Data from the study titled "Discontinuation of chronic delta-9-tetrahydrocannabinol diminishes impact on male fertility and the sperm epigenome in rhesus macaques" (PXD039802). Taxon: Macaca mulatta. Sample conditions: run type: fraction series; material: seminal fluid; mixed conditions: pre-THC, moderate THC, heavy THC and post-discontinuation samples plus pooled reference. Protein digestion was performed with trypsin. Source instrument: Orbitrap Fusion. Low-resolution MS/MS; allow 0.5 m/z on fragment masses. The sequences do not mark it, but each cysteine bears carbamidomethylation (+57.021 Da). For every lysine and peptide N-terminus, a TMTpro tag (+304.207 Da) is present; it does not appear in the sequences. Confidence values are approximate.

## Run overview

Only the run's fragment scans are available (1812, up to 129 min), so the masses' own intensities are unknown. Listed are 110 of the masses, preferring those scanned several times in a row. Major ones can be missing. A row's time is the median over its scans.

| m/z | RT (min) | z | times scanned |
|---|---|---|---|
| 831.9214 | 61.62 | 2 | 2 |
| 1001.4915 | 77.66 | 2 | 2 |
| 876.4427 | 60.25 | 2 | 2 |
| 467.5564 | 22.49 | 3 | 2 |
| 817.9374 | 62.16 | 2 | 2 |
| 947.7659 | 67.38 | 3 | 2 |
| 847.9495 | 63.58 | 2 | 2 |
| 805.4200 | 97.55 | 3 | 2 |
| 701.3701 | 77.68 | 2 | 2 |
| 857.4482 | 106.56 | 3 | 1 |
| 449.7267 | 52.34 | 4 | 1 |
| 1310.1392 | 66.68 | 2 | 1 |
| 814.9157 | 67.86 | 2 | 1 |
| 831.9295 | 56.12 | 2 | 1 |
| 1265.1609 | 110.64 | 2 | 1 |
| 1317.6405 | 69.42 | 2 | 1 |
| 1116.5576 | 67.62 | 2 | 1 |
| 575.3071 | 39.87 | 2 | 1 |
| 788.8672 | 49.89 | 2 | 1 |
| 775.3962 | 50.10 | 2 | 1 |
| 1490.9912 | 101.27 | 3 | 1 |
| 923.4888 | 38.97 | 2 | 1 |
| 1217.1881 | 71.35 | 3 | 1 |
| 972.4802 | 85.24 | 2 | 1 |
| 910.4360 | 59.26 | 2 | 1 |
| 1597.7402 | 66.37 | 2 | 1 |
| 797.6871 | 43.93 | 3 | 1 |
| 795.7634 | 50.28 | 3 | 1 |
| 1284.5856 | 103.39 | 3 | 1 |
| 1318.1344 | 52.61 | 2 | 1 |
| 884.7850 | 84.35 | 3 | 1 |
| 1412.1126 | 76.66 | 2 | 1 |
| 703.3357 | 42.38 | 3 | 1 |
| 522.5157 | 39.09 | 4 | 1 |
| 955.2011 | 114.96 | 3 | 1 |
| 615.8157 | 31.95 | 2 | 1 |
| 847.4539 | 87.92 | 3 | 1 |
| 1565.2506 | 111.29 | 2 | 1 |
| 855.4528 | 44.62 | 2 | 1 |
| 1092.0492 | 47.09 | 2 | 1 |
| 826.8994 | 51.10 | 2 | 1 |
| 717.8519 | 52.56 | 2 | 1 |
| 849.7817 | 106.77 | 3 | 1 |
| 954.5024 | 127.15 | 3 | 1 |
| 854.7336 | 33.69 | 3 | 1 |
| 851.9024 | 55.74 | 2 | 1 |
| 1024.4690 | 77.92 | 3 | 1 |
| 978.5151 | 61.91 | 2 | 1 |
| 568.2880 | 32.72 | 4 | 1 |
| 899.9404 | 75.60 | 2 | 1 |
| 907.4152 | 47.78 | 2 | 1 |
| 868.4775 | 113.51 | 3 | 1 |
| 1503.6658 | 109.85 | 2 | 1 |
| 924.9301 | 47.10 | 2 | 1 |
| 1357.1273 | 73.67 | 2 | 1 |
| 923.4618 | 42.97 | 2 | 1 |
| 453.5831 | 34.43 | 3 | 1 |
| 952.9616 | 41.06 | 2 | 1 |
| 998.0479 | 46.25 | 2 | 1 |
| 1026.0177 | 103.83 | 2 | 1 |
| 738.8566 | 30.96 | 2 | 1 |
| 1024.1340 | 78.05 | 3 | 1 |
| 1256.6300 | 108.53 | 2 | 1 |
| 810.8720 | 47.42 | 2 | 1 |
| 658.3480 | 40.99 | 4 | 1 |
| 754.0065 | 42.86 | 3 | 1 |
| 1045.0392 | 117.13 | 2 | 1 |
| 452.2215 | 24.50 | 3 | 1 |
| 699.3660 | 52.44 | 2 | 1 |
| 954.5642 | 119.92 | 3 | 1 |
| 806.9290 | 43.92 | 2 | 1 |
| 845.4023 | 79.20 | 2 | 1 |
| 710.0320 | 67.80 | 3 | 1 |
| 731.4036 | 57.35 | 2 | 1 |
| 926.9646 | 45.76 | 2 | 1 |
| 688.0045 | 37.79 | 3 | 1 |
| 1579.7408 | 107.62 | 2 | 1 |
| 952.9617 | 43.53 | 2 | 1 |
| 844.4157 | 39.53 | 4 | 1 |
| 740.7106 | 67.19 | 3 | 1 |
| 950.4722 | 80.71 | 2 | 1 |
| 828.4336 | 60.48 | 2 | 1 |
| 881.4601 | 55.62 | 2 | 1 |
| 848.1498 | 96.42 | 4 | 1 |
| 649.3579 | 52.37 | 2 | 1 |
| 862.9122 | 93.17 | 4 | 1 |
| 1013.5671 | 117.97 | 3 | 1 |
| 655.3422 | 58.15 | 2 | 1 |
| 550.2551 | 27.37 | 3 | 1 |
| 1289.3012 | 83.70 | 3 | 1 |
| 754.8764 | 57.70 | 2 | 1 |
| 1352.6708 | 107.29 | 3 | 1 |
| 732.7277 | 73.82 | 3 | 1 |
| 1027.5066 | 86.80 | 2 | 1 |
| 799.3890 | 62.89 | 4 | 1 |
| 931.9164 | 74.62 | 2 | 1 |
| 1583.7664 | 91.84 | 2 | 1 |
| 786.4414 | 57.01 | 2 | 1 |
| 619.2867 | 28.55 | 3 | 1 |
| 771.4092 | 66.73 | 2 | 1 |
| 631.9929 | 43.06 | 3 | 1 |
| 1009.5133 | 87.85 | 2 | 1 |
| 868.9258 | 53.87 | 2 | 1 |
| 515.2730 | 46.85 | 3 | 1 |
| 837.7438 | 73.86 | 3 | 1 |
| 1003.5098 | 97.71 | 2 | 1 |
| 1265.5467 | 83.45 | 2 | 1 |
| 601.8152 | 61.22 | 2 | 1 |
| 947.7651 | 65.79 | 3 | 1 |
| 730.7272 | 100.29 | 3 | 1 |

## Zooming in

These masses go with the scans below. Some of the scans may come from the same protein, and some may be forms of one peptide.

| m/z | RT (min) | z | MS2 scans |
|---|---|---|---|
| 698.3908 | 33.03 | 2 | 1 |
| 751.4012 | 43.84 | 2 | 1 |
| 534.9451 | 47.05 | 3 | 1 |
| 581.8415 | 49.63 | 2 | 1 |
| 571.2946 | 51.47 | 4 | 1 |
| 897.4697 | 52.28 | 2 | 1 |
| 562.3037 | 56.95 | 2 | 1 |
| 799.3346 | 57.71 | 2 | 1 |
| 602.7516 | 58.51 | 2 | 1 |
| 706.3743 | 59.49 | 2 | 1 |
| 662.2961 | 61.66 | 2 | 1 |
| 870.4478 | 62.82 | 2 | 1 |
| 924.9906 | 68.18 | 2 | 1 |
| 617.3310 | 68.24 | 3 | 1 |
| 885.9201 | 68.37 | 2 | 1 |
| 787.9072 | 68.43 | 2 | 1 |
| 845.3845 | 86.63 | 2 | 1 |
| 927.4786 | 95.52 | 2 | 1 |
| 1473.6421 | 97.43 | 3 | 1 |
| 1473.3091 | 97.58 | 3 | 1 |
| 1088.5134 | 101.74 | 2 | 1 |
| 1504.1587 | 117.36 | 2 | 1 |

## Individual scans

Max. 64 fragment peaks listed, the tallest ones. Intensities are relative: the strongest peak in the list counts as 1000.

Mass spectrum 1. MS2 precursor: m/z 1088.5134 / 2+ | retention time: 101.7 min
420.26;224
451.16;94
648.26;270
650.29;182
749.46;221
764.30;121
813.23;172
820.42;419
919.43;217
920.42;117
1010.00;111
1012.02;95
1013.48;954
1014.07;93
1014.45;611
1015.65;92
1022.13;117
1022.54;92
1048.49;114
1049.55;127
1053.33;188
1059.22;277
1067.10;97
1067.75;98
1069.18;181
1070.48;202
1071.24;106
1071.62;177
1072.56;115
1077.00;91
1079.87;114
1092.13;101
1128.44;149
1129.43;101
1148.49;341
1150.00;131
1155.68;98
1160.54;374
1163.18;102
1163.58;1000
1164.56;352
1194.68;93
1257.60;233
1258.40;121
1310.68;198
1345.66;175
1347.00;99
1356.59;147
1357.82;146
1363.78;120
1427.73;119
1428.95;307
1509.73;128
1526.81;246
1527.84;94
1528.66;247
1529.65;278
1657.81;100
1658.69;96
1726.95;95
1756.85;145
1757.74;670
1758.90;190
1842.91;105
Match: DVETAVEDSLYWECR
Chance of being right: 99%
Other contenders: -
From: Contactin 3 (CNTN3, F7HRQ9)
Annotation: 1163.58 (b8), 1013.48 (y7), 820.42 (b5), 1164.56 (b8+i), 1529.65 (y12+i), 648.26 (b3), 1528.66 (y12), 1526.81 (b11), 1257.60 (y9), 420.26 (b1), 749.46 (b4), 919.43 (b6), 650.29 (y4), 1345.66 (b10-H2O), 813.23 (y5), 1128.44 (y8), 1356.59 (y10), 1756.85 (y14), 1363.78 (b10), 1427.73 (y11), 920.42 (b6+i), 1048.49 (b7), 1129.43 (y8+i), 1657.81 (y13), 1658.69 (y13+i), 1527.84 (b11+i)

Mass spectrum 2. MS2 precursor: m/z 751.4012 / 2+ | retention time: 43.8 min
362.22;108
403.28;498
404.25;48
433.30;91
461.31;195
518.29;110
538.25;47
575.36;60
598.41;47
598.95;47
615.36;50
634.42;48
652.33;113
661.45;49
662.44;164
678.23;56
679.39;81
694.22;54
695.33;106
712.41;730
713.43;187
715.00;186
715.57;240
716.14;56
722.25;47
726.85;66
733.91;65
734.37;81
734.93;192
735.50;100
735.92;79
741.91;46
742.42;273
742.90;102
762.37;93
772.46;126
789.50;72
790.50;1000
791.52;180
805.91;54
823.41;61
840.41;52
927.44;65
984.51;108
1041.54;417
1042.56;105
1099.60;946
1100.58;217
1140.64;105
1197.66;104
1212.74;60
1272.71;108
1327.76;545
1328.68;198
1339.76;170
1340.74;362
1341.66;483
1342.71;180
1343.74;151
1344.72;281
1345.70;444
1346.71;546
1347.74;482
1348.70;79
Match: GVGGSQPPDIDR
Chance of being right: 99%
Other contenders: -
From: Aminopeptidase (ANPEP, F6VKN1)
Annotation: 790.50 (b6), 1099.60 (b9), 712.41 (y6), 1327.76 (b11), 403.28 (y3), 1041.54 (y10), 742.42 (precursor-H2O(2+)), 1100.58 (b9+i), 1328.68 (b11+i), 461.31 (b2), 713.43 (y6+i), 791.52 (b6+i), 662.44 (b5), 772.46 (b6-H2O), 518.29 (y4 or b3), 362.22 (b1), 984.51 (y9), 695.33 (y6-NH3), 1140.64 (y11), 1042.56 (y10+i), 433.30 (a2), 927.44 (y8), 823.41 (y7-NH3), 1212.74 (b10), 575.36 (b4), 840.41 (y7), 615.36 (y5), 634.42 (a5), 404.25 (y3+i), 598.41 (y5-NH3)

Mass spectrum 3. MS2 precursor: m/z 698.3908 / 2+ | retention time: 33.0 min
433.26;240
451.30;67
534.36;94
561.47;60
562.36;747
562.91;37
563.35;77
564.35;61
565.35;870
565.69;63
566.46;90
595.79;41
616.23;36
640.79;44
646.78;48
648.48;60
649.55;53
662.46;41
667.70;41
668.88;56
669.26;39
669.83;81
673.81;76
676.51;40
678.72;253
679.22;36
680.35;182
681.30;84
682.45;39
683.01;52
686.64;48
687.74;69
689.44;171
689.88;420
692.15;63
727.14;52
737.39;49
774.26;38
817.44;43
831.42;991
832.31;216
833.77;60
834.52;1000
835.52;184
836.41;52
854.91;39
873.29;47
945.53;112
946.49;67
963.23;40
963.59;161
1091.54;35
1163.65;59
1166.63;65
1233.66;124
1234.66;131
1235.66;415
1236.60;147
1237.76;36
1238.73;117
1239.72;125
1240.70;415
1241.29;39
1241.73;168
Match: QEPGDNK
Chance of being right: 99%
Other contenders: -
From: Glutathione peroxidase (GPX5, F6Q074)
Annotation: 834.52 (y5), 831.42 (b5), 565.35 (y2), 562.36 (b2), 689.88 (precursor-H2O(2+)), 433.26 (b1), 832.31 (b5+i), 835.52 (y5+i), 680.35 (y3), 963.59 (y6), 945.53 (b6 or y6-H2O), 534.36 (a2), 681.30 (y3+i), 451.30 (y1), 737.39 (y4), 817.44 (y5-NH3), 662.46 (y3-H2O)

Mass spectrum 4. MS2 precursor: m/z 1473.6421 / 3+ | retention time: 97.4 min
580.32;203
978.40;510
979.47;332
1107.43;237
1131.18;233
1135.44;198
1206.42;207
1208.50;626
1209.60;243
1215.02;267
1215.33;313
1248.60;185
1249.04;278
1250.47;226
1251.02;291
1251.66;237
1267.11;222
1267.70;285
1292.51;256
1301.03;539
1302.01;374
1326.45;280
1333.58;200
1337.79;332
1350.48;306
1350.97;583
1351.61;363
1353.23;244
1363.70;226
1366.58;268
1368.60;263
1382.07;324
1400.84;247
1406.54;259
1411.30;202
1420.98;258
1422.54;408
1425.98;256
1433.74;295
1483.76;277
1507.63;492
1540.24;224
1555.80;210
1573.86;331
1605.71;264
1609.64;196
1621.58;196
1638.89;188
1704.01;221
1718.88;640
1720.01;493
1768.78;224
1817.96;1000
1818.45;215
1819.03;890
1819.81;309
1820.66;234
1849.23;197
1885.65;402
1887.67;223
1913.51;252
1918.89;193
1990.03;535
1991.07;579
Match: CDPTEVELDNQIVTATQSNICDEDSATETCYTYDR via the M+1 peak
Chance of being right: 60%
Other contenders: CDPTEVELDN[Deamidated]QIVTATQSNICDEDSATETCYTYDR (confidence 10%); CDPTEVELDNQ[Deamidated]IVTATQSNICDEDSATETCYTYDR (confidence 5%); CDPTEVELDNQIVTATQSN[Deamidated]ICDEDSATETCYTYDR (confidence 5%)
From: Joining chain of multimeric IgA and IgM (JCHAIN, A0A5F7ZI29), if the peptide is right
Annotation, assuming the first: 1817.96 (b13), 1718.88 (b12), 1208.50 (y9), 1350.97 (y23(2+)), 1991.07 (b15+i), 1301.03 (y22(2+)), 1990.03 (b15), 978.40 (y7), 1720.01 (b12+i), 1885.65 (y15), 979.47 (y7+i), 1215.33 (y20(2+)), 1366.58 (y11), 1605.71 (b11 or b26(2+)), 1292.51 (y22-NH3(2+) or y22-H2O(2+)), 1209.60 (y9+i), 1107.43 (y8), 1250.47 (y21(2+)), 1363.70 (b9), 1267.11 (b20(2+)), 580.32 (b2), 1135.44 (b7), 1918.89 (b14), 1248.60 (b8)

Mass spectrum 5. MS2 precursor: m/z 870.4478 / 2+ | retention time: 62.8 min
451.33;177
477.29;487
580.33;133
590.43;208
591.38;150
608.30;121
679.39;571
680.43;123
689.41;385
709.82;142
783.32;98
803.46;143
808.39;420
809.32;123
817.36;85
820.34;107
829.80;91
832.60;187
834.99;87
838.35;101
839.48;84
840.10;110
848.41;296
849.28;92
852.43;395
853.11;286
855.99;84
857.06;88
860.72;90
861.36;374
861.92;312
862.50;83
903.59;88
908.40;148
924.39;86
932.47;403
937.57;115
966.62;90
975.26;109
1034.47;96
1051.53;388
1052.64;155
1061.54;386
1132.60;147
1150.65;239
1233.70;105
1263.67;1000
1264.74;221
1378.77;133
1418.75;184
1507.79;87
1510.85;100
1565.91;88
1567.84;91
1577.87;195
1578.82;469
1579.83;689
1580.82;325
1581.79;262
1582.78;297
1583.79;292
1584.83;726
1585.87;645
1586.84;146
Match: GDLVNEEATGQFR
Chance of being right: 99%
Other contenders: -
From: Ig-like domain-containing protein (EGK_21324, G8F1L0)
Annotation: 1263.67 (y11), 679.39 (y6), 477.29 (b2), 808.39 (y7), 932.47 (b6), 1051.53 (y9), 1061.54 (b7), 689.41 (b4), 861.36 (precursor-H2O(2+)), 1150.65 (y10), 1264.74 (y11+i), 590.43 (b3), 1418.75 (b11), 1052.64 (y9+i), 1132.60 (b8), 803.46 (b5), 1378.77 (y12), 809.32 (y7+i), 680.43 (y6+i), 608.30 (y5), 937.57 (y8), 1233.70 (b9), 1034.47 (y9-NH3), 1565.91 (b12)

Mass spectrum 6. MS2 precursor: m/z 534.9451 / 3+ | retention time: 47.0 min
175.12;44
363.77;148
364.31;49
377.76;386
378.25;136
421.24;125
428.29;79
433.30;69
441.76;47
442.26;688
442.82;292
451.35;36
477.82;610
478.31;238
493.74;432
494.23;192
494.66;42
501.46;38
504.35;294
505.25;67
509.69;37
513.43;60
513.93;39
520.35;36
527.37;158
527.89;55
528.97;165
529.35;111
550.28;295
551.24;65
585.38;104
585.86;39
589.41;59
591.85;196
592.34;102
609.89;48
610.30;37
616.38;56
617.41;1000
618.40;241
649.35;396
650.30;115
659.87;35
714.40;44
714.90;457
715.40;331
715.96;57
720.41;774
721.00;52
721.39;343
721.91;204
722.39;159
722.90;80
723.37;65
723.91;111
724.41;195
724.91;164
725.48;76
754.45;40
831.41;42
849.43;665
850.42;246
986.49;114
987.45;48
Match: QALHEAVEMDR
Chance of being right: 99%
Other contenders: -
From: Alkaline phosphatase (ALPL, A0A1D5R5B1)
Annotation: 617.41 (b3), 720.41 (y6), 442.26 (b5(2+)), 849.43 (y7), 477.82 (b6(2+)), 714.90 (b10(2+)), 493.74 (y8(2+)), 649.35 (y5), 377.76 (b4(2+)), 550.28 (y4), 504.35 (b2), 850.42 (y7+i), 618.40 (b3+i), 591.85 (b8(2+)), 528.97 (precursor-H2O(3+)), 527.37 (b7(2+)), 421.24 (y3), 650.30 (y5+i), 986.49 (y8), 433.30 (b1), 505.25 (b2+i), 551.24 (y4+i), 589.41 (a3), 987.45 (y8+i), 175.12 (y1), 831.41 (y7-H2O), 754.45 (b4), 585.86 (y10(2+))

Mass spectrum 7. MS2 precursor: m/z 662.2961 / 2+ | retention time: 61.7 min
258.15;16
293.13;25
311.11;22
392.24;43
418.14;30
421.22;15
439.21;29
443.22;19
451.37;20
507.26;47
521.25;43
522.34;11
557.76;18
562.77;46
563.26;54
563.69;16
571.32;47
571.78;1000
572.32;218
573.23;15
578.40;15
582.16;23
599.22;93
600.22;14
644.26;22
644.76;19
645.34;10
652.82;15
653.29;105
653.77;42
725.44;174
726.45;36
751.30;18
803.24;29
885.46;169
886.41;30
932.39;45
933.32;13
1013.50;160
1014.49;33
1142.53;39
Match: SEGFCQEY
Chance of being right: 99%
Other contenders: -
From: Sperm associated antigen 11B (SPAG11B, A0A5F7ZHF7)
Annotation: 725.44 (b4), 885.46 (b5), 1013.50 (b6), 653.29 (precursor-H2O(2+)), 599.22 (y4), 932.39 (y7), 521.25 (b2), 392.24 (b1), 1142.53 (b7), 726.45 (b4+i), 1014.49 (b6+i), 886.41 (b5+i), 803.24 (y6), 439.21 (y3), 293.13 (y2-H2O), 582.16 (y4-NH3), 311.11 (y2), 600.22 (y4+i), 933.32 (y7+i), 522.34 (b2+i)

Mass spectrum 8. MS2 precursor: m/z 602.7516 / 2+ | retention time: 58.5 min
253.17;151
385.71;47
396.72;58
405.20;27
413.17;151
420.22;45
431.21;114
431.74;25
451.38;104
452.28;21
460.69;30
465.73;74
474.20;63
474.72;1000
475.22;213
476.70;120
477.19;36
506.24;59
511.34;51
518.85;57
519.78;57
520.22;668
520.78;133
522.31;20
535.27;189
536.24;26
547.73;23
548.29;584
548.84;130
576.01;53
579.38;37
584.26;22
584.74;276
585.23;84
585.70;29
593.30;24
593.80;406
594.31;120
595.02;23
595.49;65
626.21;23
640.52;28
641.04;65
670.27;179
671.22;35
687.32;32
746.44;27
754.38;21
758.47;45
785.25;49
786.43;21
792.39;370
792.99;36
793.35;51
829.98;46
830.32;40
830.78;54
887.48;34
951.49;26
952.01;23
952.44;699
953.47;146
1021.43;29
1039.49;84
Match: DDPCCSF
Chance of being right: 98%
Other contenders: -
From: Epididymal protein 13 (EDDM13, A0A5F8A9R4)
Annotation: 952.44 (b5), 593.80 (precursor-H2O(2+)), 792.39 (b4), 535.27 (b2), 670.27 (y5), 253.17 (y2), 413.17 (y3), 953.47 (b5+i), 1039.49 (b6), 785.25 (y6), 420.22 (b1), 671.22 (y5+i), 1021.43 (b6-H2O), 536.24 (b2+i), 786.43 (y6+i)

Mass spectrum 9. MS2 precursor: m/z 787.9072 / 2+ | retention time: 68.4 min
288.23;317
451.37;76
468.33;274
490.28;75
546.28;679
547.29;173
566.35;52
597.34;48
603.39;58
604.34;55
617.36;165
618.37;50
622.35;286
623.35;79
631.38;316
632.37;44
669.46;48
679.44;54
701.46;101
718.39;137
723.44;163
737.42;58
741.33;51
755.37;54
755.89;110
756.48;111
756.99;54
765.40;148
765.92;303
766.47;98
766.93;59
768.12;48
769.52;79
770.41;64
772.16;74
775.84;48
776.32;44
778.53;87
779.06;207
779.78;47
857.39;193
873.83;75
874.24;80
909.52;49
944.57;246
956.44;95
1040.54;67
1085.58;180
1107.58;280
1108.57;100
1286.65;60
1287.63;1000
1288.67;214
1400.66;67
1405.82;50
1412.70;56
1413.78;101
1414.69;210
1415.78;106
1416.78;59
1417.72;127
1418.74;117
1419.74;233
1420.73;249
Match: YYPEVESDLR
Chance of being right: 99%
Other contenders: -
From: Sperm associated antigen 11B (SPAG11B, A0A5F7ZHF7)
Annotation: 1287.63 (b8), 288.23 (y2), 631.38 (b2), 1107.58 (y9), 468.33 (b1), 944.57 (y8), 1288.67 (b8+i), 779.06 (precursor-H2O(2+)), 857.39 (b4), 1085.58 (b6), 718.39 (y6), 701.46 (y6-NH3), 1108.57 (y9+i), 956.44 (b5), 490.28 (y4), 1400.66 (b9), 603.39 (a2), 632.37 (b2+i)

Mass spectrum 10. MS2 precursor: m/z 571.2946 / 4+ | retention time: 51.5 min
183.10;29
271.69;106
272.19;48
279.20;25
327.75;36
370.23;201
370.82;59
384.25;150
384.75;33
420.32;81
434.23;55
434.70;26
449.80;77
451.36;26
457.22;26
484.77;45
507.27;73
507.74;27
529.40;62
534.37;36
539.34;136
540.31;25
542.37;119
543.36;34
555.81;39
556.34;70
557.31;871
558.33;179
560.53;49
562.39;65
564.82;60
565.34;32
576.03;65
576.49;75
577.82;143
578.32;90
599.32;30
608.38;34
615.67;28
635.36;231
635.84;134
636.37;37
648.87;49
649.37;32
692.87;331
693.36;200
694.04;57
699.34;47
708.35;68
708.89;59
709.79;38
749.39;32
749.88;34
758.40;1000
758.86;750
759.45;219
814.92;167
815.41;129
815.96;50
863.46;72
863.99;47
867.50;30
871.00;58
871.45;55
Match: DHPLMDDSVTPIDNRPR
Chance of being right: 99%
Other contenders: -
From: Semaphorin-4D (SEMA4D, G7NEM8)
Annotation: 758.40 (y13(2+)), 557.31 (b2), 692.87 (y12(2+)), 635.36 (y11(2+)), 558.33 (b2+i), 814.92 (y14(2+)), 384.25 (b4(2+)), 577.82 (y10(2+)), 539.34 (b2-H2O), 542.37 (y4), 271.69 (y4(2+)), 420.32 (b1), 863.46 (y15(2+)), 529.40 (a2), 871.00 (b13(2+)), 272.19 (y2), 484.77 (y8(2+)), 534.37 (y9(2+)), 543.36 (y4+i), 608.38 (b8(2+)), 867.50 (y7), 540.31 (b2-H2O+i)

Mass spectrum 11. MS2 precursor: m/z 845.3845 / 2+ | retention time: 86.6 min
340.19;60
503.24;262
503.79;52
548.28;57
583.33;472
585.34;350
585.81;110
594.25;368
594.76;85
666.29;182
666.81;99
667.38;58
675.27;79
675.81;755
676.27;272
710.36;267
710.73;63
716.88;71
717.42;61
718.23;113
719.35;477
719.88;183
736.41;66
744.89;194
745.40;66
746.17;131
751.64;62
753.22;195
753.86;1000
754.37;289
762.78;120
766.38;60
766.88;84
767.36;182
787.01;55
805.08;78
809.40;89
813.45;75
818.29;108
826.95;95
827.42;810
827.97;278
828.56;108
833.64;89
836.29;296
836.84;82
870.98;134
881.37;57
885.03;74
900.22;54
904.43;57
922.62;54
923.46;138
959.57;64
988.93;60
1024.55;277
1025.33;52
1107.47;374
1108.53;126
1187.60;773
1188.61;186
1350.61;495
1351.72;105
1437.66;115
Match: DYPENTYYSSF
Chance of being right: 99%
Other contenders: -
From: Carbonic anhydrase (CA6, F7GGG0)
Annotation: 1187.60 (b7), 1350.61 (b8), 583.33 (b2), 1107.47 (y9), 836.29 (precursor-H2O(2+)), 1024.55 (b6), 503.24 (y4), 1188.61 (b7+i), 666.29 (y5), 767.36 (y6), 923.46 (b5), 1108.53 (y9+i), 1437.66 (b9), 1351.72 (b8+i), 809.40 (b4), 340.19 (y3), 881.37 (y7)

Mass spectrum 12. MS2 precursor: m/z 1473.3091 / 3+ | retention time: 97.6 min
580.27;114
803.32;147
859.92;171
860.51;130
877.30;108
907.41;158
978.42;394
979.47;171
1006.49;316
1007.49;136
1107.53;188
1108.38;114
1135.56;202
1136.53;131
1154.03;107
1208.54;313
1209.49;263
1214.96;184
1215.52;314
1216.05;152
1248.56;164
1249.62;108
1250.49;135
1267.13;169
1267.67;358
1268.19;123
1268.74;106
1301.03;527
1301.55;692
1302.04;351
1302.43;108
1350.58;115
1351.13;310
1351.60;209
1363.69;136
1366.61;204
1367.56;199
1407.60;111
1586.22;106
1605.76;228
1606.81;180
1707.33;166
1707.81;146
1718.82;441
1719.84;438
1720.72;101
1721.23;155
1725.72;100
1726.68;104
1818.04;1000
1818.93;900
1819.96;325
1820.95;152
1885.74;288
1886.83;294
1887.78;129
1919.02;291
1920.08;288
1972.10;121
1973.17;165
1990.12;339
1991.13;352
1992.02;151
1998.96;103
Match: CDPTEVELDNQIVTATQSNICDEDSATETCYTYDR
Chance of being right: 99%
Other contenders: -
From: Joining chain of multimeric IgA and IgM (JCHAIN, A0A5F7ZI29)
Annotation: 1818.04 (b13), 1818.93 (b13+i), 1301.03 (y22(2+)), 1718.82 (b12), 1719.84 (b12+i), 978.42 (y7), 1991.13 (b15+i), 1990.12 (b15), 1006.49 (b6), 1208.54 (y9), 1886.83 (y15+i), 1919.02 (b14), 1885.74 (y15), 1209.49 (y9+i), 1605.76 (b11), 1366.61 (y11), 1135.56 (b7), 1367.56 (y11+i), 1107.53 (y8), 1214.96 (y20(2+)), 1606.81 (b11+i), 859.92 (b12(2+)), 979.47 (y7+i), 1267.13 (b20(2+)), 1248.56 (b8), 907.41 (b5), 1721.23 (b28(2+)), 1363.69 (b9), 1007.49 (b6+i), 1250.49 (y21(2+)), 1136.53 (b7+i), 1972.10 (b15-H2O), 1350.58 (y23(2+)), 580.27 (b2), 1108.38 (y8+i), 1407.60 (y24(2+)), 1249.62 (b8+i), 877.30 (y6), 1154.03 (b18(2+)), 1726.68 (y14+i), 1998.96 (y16), 1725.72 (y14)

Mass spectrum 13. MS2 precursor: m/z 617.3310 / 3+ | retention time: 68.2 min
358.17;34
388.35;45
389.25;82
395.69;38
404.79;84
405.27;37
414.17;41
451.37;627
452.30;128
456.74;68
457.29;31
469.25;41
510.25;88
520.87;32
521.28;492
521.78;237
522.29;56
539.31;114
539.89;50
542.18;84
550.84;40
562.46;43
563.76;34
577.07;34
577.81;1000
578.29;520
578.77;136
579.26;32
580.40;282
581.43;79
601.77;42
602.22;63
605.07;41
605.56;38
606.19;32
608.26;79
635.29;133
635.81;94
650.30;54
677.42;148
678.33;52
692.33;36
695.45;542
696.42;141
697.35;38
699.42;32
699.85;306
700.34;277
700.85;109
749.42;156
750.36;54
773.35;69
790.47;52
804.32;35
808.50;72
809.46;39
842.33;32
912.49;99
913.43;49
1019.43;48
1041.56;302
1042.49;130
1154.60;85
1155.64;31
Match: TDVEYEIDEK via the M+1 peak
Chance of being right: 99%
Other contenders: -
From: Alkaline phosphatase (ALPL, A0A1D5R5B1)
Annotation: 577.81 (b7(2+)), 451.37 (y1), 695.45 (y3), 521.28 (b2 or b6(2+)), 699.85 (b9(2+)), 1041.56 (b6), 580.40 (y2), 749.42 (b4), 677.42 (y3-H2O), 696.42 (y3+i), 635.29 (b8(2+)), 1042.49 (b6+i), 452.30 (y1+i), 912.49 (b5), 1154.60 (b7), 404.79 (y4(2+)), 581.43 (y2+i), 808.50 (y4), 456.74 (b5(2+)), 750.36 (b4+i), 678.33 (y3-H2O+i), 790.47 (y4-H2O), 913.43 (b5+i), 562.46 (y2-H2O), 469.25 (y5(2+)), 550.84 (y6(2+)), 809.46 (y4+i), 1155.64 (b7+i)

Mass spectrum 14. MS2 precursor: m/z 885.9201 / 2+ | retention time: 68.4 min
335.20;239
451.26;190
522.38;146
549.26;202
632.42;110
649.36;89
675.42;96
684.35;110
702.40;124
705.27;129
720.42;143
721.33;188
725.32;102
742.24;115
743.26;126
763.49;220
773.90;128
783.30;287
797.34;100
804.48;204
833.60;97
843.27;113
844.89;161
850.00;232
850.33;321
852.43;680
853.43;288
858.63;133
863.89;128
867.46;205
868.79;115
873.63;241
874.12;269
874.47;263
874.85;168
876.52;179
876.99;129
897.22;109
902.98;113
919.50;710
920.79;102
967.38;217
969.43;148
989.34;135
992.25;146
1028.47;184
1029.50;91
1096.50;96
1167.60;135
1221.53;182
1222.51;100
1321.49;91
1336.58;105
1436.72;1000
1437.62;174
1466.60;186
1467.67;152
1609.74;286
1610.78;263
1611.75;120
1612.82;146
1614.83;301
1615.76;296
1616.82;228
Match: GEALEDFTGPDCR
Chance of being right: 99%
Other contenders: -
From: Transport and Golgi organization protein 1 homolog (MIA3, F7G9R8)
Annotation: 1436.72 (b11), 919.50 (b6), 852.43 (y7), 853.43 (y7+i), 335.20 (y2), 967.38 (y8), 804.48 (b5), 1437.62 (b11+i), 1167.60 (b8), 705.27 (y6), 876.99 (precursor-H2O(2+)), 675.42 (b4), 1096.50 (y9)

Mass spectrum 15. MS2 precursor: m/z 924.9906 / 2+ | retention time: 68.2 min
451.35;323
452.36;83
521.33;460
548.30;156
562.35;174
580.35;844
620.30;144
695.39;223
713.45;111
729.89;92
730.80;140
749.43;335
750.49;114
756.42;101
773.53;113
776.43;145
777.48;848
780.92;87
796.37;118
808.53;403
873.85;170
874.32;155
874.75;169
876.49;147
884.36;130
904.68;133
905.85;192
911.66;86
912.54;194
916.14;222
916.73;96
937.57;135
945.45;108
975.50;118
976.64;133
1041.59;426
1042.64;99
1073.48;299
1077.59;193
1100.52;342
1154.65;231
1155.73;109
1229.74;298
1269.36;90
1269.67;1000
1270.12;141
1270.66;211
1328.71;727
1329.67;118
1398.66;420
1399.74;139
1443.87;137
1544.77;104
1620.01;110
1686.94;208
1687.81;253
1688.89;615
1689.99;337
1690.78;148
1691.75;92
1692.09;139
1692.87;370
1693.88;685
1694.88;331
Match: TDVEYEIDEK
Chance of being right: 99%
Other contenders: -
From: Alkaline phosphatase (ALPL, A0A1D5R5B1)
Annotation: 1269.67 (b8), 580.35 (y2), 1328.71 (y8), 521.33 (b2), 1041.59 (b6), 1398.66 (b9), 808.53 (y4), 1100.52 (y6), 749.43 (b4), 451.35 (y1), 1229.74 (y7), 1154.65 (b7), 695.39 (y3), 916.14 (precursor-H2O(2+)), 912.54 (b5), 562.35 (y2-H2O), 620.30 (b3), 1399.74 (b9+i), 1443.87 (y9), 937.57 (y5), 1329.67 (y8+i), 750.49 (b4+i), 1155.73 (b7+i), 1042.64 (b6+i), 452.36 (y1+i)

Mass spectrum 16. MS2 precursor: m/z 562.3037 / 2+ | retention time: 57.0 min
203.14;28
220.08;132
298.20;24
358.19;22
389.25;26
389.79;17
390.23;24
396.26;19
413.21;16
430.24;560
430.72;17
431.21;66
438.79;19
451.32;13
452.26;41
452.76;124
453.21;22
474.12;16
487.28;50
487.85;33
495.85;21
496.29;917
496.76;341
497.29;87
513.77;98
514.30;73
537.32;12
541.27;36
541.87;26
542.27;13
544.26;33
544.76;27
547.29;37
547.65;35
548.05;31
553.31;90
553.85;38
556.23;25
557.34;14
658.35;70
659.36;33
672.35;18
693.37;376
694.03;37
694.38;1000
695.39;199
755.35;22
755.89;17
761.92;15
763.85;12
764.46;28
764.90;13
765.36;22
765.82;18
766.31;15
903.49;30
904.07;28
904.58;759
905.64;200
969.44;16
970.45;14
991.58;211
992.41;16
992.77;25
Match: M[Oxidation]IEPISN
Chance of being right: 95%
Other contenders: -
From: Epididymal protein 3B (EDDM3B, F7G6N7)
Annotation: 694.38 (b3), 904.58 (b5), 430.24 (y4), 991.58 (b6), 905.64 (b5+i), 695.39 (b3+i), 220.08 (y2), 553.31 (precursor-H2O(2+)), 452.26 (b1), 547.29 (b2-H2O), 541.27 (y5-H2O), 203.14 (y2-NH3), 992.41 (b6+i)

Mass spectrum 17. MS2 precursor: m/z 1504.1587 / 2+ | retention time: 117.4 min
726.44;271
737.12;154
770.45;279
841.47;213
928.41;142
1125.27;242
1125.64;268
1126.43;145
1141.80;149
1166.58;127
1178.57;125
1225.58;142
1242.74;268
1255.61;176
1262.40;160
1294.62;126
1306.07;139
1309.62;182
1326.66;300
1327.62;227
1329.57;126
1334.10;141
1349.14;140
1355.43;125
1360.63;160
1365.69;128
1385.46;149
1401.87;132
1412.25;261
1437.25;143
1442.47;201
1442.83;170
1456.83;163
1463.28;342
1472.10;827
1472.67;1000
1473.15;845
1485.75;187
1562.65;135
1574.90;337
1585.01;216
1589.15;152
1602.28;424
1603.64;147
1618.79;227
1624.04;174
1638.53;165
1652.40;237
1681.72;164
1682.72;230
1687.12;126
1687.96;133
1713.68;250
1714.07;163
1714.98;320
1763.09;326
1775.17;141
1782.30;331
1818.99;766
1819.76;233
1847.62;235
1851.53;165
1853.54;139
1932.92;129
Match: DSQYEM[Oxidation]DSEFEGELADDLAGFYR
Chance of being right: 90%
Other contenders: -
From: Aminopeptidase (ANPEP, F6VKN1)
Annotation: 1818.99 (y16), 1326.66 (y12), 770.45 (a4), 726.44 (y6), 1327.62 (y12+i), 841.47 (y7), 1309.62 (y12-NH3), 1681.72 (b11), 1294.62 (y22(2+))

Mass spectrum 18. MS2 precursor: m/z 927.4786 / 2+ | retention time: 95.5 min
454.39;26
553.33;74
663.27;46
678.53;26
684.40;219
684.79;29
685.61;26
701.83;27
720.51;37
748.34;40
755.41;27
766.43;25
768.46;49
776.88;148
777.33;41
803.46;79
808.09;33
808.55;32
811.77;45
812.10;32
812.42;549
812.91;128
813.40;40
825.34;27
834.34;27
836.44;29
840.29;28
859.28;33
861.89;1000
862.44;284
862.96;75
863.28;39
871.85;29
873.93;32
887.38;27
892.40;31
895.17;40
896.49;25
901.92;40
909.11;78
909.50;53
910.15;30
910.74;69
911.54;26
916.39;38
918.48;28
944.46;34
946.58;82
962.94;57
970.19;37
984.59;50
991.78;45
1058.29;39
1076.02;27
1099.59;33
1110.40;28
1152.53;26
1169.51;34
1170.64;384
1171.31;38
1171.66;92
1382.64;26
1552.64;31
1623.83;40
Match: SYETAQDAPDGLAVL
Chance of being right: 90%
Other contenders: -
From: Carbonic anhydrase (CA6, F7GGG0)
Annotation: 1170.64 (y12), 684.40 (b3 or y7), 984.59 (b6), 1623.83 (b13), 1099.59 (b7), 918.48 (precursor-H2O(2+)), 755.41 (y8), 454.39 (y5-H2O), 1382.64 (b10)

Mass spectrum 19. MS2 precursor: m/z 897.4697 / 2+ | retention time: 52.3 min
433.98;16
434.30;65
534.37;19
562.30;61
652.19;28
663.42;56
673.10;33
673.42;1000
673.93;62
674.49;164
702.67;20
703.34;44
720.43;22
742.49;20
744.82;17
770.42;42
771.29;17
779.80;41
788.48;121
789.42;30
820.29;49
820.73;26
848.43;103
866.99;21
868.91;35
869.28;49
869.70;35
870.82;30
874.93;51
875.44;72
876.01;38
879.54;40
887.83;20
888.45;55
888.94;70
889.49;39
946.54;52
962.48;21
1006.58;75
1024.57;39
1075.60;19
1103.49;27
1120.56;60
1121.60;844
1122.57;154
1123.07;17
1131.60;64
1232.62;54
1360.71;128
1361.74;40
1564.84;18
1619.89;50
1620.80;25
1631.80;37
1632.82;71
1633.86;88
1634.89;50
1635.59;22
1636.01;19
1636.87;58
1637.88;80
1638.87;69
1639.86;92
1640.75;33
Match: EGATGQGTN[Deamidated]GSQLLR
Chance of being right: 85%
Other contenders: EGATGQGTNGSQ[Deamidated]LLR (confidence 10%)
From: Sperm associated antigen 11B (SPAG11B, A0A5F7ZHF7)
Annotation, assuming the first: 673.42 (y6), 1121.60 (b9), 1122.57 (b9+i), 1360.71 (y14), 788.48 (y7), 848.43 (b6), 1006.58 (b8), 434.30 (b1), 1131.60 (y11), 562.30 (b3), 663.42 (b4), 1232.62 (y12), 946.54 (y9), 1619.89 (b14), 770.42 (y7-H2O), 1361.74 (y14+i), 789.42 (y7+i), 1103.49 (b9-H2O), 1620.80 (b14+i), 720.43 (b5), 534.37 (a3), 771.29 (y7-H2O+i)

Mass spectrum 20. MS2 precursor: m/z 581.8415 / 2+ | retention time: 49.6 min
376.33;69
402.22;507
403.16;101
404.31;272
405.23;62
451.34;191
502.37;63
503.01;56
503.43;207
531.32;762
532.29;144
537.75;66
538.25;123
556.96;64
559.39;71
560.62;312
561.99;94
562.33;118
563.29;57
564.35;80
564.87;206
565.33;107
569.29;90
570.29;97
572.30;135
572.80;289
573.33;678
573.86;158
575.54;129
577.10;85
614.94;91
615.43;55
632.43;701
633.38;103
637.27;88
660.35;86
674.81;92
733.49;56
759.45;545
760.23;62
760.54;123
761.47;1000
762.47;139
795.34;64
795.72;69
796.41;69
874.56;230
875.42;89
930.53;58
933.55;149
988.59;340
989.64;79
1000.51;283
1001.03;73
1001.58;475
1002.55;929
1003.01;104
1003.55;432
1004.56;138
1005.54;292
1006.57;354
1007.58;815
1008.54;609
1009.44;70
Match: VVEELNR
Chance of being right: 99%
Other contenders: -
From: Dipeptidase 3 (DPEP3, F7G4B9)
Annotation: 761.47 (b4), 531.32 (y4), 632.43 (b3), 573.33 (precursor-H2O(2+)), 759.45 (y6), 402.22 (y3), 988.59 (b6), 404.31 (b1), 874.56 (b5), 503.43 (b2), 532.29 (y4+i), 762.47 (b4+i), 633.38 (b3+i), 403.16 (y3+i), 875.42 (b5+i), 660.35 (y5), 989.64 (b6+i), 376.33 (a1), 405.23 (b1+i), 733.49 (a4), 615.43 (b3-NH3)

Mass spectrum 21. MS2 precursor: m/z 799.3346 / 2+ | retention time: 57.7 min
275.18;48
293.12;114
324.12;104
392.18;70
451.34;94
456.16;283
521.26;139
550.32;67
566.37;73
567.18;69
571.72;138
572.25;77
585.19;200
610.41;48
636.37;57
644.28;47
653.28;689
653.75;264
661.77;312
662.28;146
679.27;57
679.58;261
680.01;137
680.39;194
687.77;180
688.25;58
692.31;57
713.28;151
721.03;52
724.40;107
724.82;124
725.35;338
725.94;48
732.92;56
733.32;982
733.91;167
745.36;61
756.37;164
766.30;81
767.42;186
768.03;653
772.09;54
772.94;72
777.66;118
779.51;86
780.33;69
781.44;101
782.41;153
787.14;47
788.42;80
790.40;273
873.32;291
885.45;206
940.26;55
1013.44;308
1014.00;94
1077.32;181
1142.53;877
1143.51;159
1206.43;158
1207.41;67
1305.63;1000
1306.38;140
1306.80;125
Against scan 7, this peptide measures about 274.08 Da heavier. Shared peaks include scan 7's b1, b2, b4, b5, b6 and b7. Moved by the same mass: scan 7's y2 to 585.19 (y4 here), y3 to 713.28 (y5 here), y4 to 873.32 (y6 here), y6 to 1077.32 (y8 here), y7 to 1206.43 (y9 here).
Match: SEGFCQEYCN
Chance of being right: 99%
Other contenders: -
From: Sperm associated antigen 11B (SPAG11B, A0A5F7ZHF7)
Annotation: 1305.63 (b8), 1142.53 (b7), 725.35 (b4), 1013.44 (b6), 873.32 (y6), 456.16 (y3), 790.40 (precursor-H2O(2+)), 885.45 (b5), 585.19 (y4), 1077.32 (y8), 1143.51 (b7+i), 1206.43 (y9), 713.28 (y5), 521.26 (b2), 293.12 (y2), 392.18 (b1), 550.32 (a3), 1207.41 (y9+i), 275.18 (y2-H2O)

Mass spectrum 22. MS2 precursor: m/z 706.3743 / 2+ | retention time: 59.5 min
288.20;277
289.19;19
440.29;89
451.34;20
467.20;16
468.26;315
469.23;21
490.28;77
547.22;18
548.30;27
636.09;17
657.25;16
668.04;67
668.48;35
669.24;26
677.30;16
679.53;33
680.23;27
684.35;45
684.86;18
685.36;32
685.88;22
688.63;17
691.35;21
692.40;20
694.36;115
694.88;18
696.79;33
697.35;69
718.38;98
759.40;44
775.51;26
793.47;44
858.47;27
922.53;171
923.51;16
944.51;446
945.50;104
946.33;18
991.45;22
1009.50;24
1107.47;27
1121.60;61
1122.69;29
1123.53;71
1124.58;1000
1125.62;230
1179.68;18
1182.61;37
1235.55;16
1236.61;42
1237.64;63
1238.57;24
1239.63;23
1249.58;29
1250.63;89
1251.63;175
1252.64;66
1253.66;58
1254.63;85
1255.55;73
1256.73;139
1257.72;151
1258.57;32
Compared with scan 9, this peptide measures about 163.07 Da lighter. The peaks in common include scan 9's b1, y2, y4, y6 and y8. Shifted by that mass: that scan's b4 to 694.36 (b3 here), b5 to 793.47 (b4 here), b6 to 922.53 (b5 here), b8 to 1124.58 (b7 here), b9 to 1237.64 (b8 here).
Match: YPEVESDLR
Chance of being right: 99%
Other contenders: -
From: Sperm associated antigen 11B (SPAG11B, A0A5F7ZHF7)
Annotation: 1124.58 (b7), 944.51 (y8), 468.26 (b1), 288.20 (y2), 1125.62 (b7+i), 922.53 (b5), 694.36 (b3), 945.50 (y8+i), 718.38 (y6), 440.29 (a1), 490.28 (y4), 697.35 (precursor-H2O(2+)), 1237.64 (b8), 793.47 (b4), 548.30 (b2-NH3), 775.51 (b4-H2O), 1009.50 (b6), 1238.57 (b8+i), 991.45 (b6-H2O), 469.23 (b1+i), 923.51 (b5+i)

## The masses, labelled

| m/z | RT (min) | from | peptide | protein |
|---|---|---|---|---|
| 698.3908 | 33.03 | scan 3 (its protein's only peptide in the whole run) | QEPGDNK | GPX5 (rests on one peptide) |
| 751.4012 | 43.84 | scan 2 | GVGGSQPPDIDR | ANPEP |
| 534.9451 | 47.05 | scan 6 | QALHEAVEMDR | ALPL |
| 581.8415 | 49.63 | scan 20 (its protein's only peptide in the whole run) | VVEELNR | DPEP3 (rests on one peptide) |
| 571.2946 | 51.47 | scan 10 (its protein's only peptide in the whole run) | DHPLMDDSVTPIDNRPR | SEMA4D (rests on one peptide) |
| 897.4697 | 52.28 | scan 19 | EGATGQGTN[Deamidated]GSQLLR (site uncertain) | SPAG11B |
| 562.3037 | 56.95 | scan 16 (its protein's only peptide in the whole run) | M[Oxidation]IEPISN | EDDM3B (rests on one peptide) |
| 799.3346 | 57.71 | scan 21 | SEGFCQEYCN | SPAG11B |
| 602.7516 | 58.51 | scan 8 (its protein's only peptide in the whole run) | DDPCCSF | EDDM13 (rests on one peptide) |
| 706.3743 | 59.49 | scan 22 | YPEVESDLR | SPAG11B |
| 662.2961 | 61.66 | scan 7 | SEGFCQEY | SPAG11B |
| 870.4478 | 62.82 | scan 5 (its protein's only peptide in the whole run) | GDLVNEEATGQFR | Ig-like domain-containing protein (G8F1L0) (rests on one peptide) |
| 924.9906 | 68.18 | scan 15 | TDVEYEIDEK | ALPL |
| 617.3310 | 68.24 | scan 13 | TDVEYEIDEK via the M+1 peak | ALPL |
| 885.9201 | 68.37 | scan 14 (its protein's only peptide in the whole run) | GEALEDFTGPDCR | MIA3 (rests on one peptide) |
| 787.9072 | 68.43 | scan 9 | YYPEVESDLR | SPAG11B |
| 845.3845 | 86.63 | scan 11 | DYPENTYYSSF | CA6 |
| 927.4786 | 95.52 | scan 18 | SYETAQDAPDGLAVL | CA6 |
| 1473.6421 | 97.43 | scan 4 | CDPTEVELDNQIVTATQSNICDEDSATETCYTYDR via the M+1 peak (uncertain) | JCHAIN, if the peptide is right |
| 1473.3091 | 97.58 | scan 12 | CDPTEVELDNQIVTATQSNICDEDSATETCYTYDR | JCHAIN |
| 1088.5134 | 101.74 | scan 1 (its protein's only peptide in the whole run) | DVETAVEDSLYWECR | CNTN3 (rests on one peptide) |
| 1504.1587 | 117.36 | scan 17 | DSQYEM[Oxidation]DSEFEGELADDLAGFYR | ANPEP |

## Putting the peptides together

- Scans 2 and 17: 2 peptides of Aminopeptidase (ANPEP, F6VKN1). These scans cover residues 142-153 and 174-196 of its 966 residues.
- Scans 6, 13 and 15: 2 peptides of Alkaline phosphatase (ALPL, A0A1D5R5B1). These scans cover residues 232-241 and 347-357 of its 524 residues.
- Scans 7, 9, 19, 21 and 22: 5 peptides of Sperm associated antigen 11B (SPAG11B, A0A5F7ZHF7). These scans cover residues 85-99, 113-122 and 129-138 of its 210 residues.
- Scans 11 and 18: 2 peptides of Carbonic anhydrase (CA6, F7GGG0). These scans cover residues 152-166 and 174-184 of its 336 residues.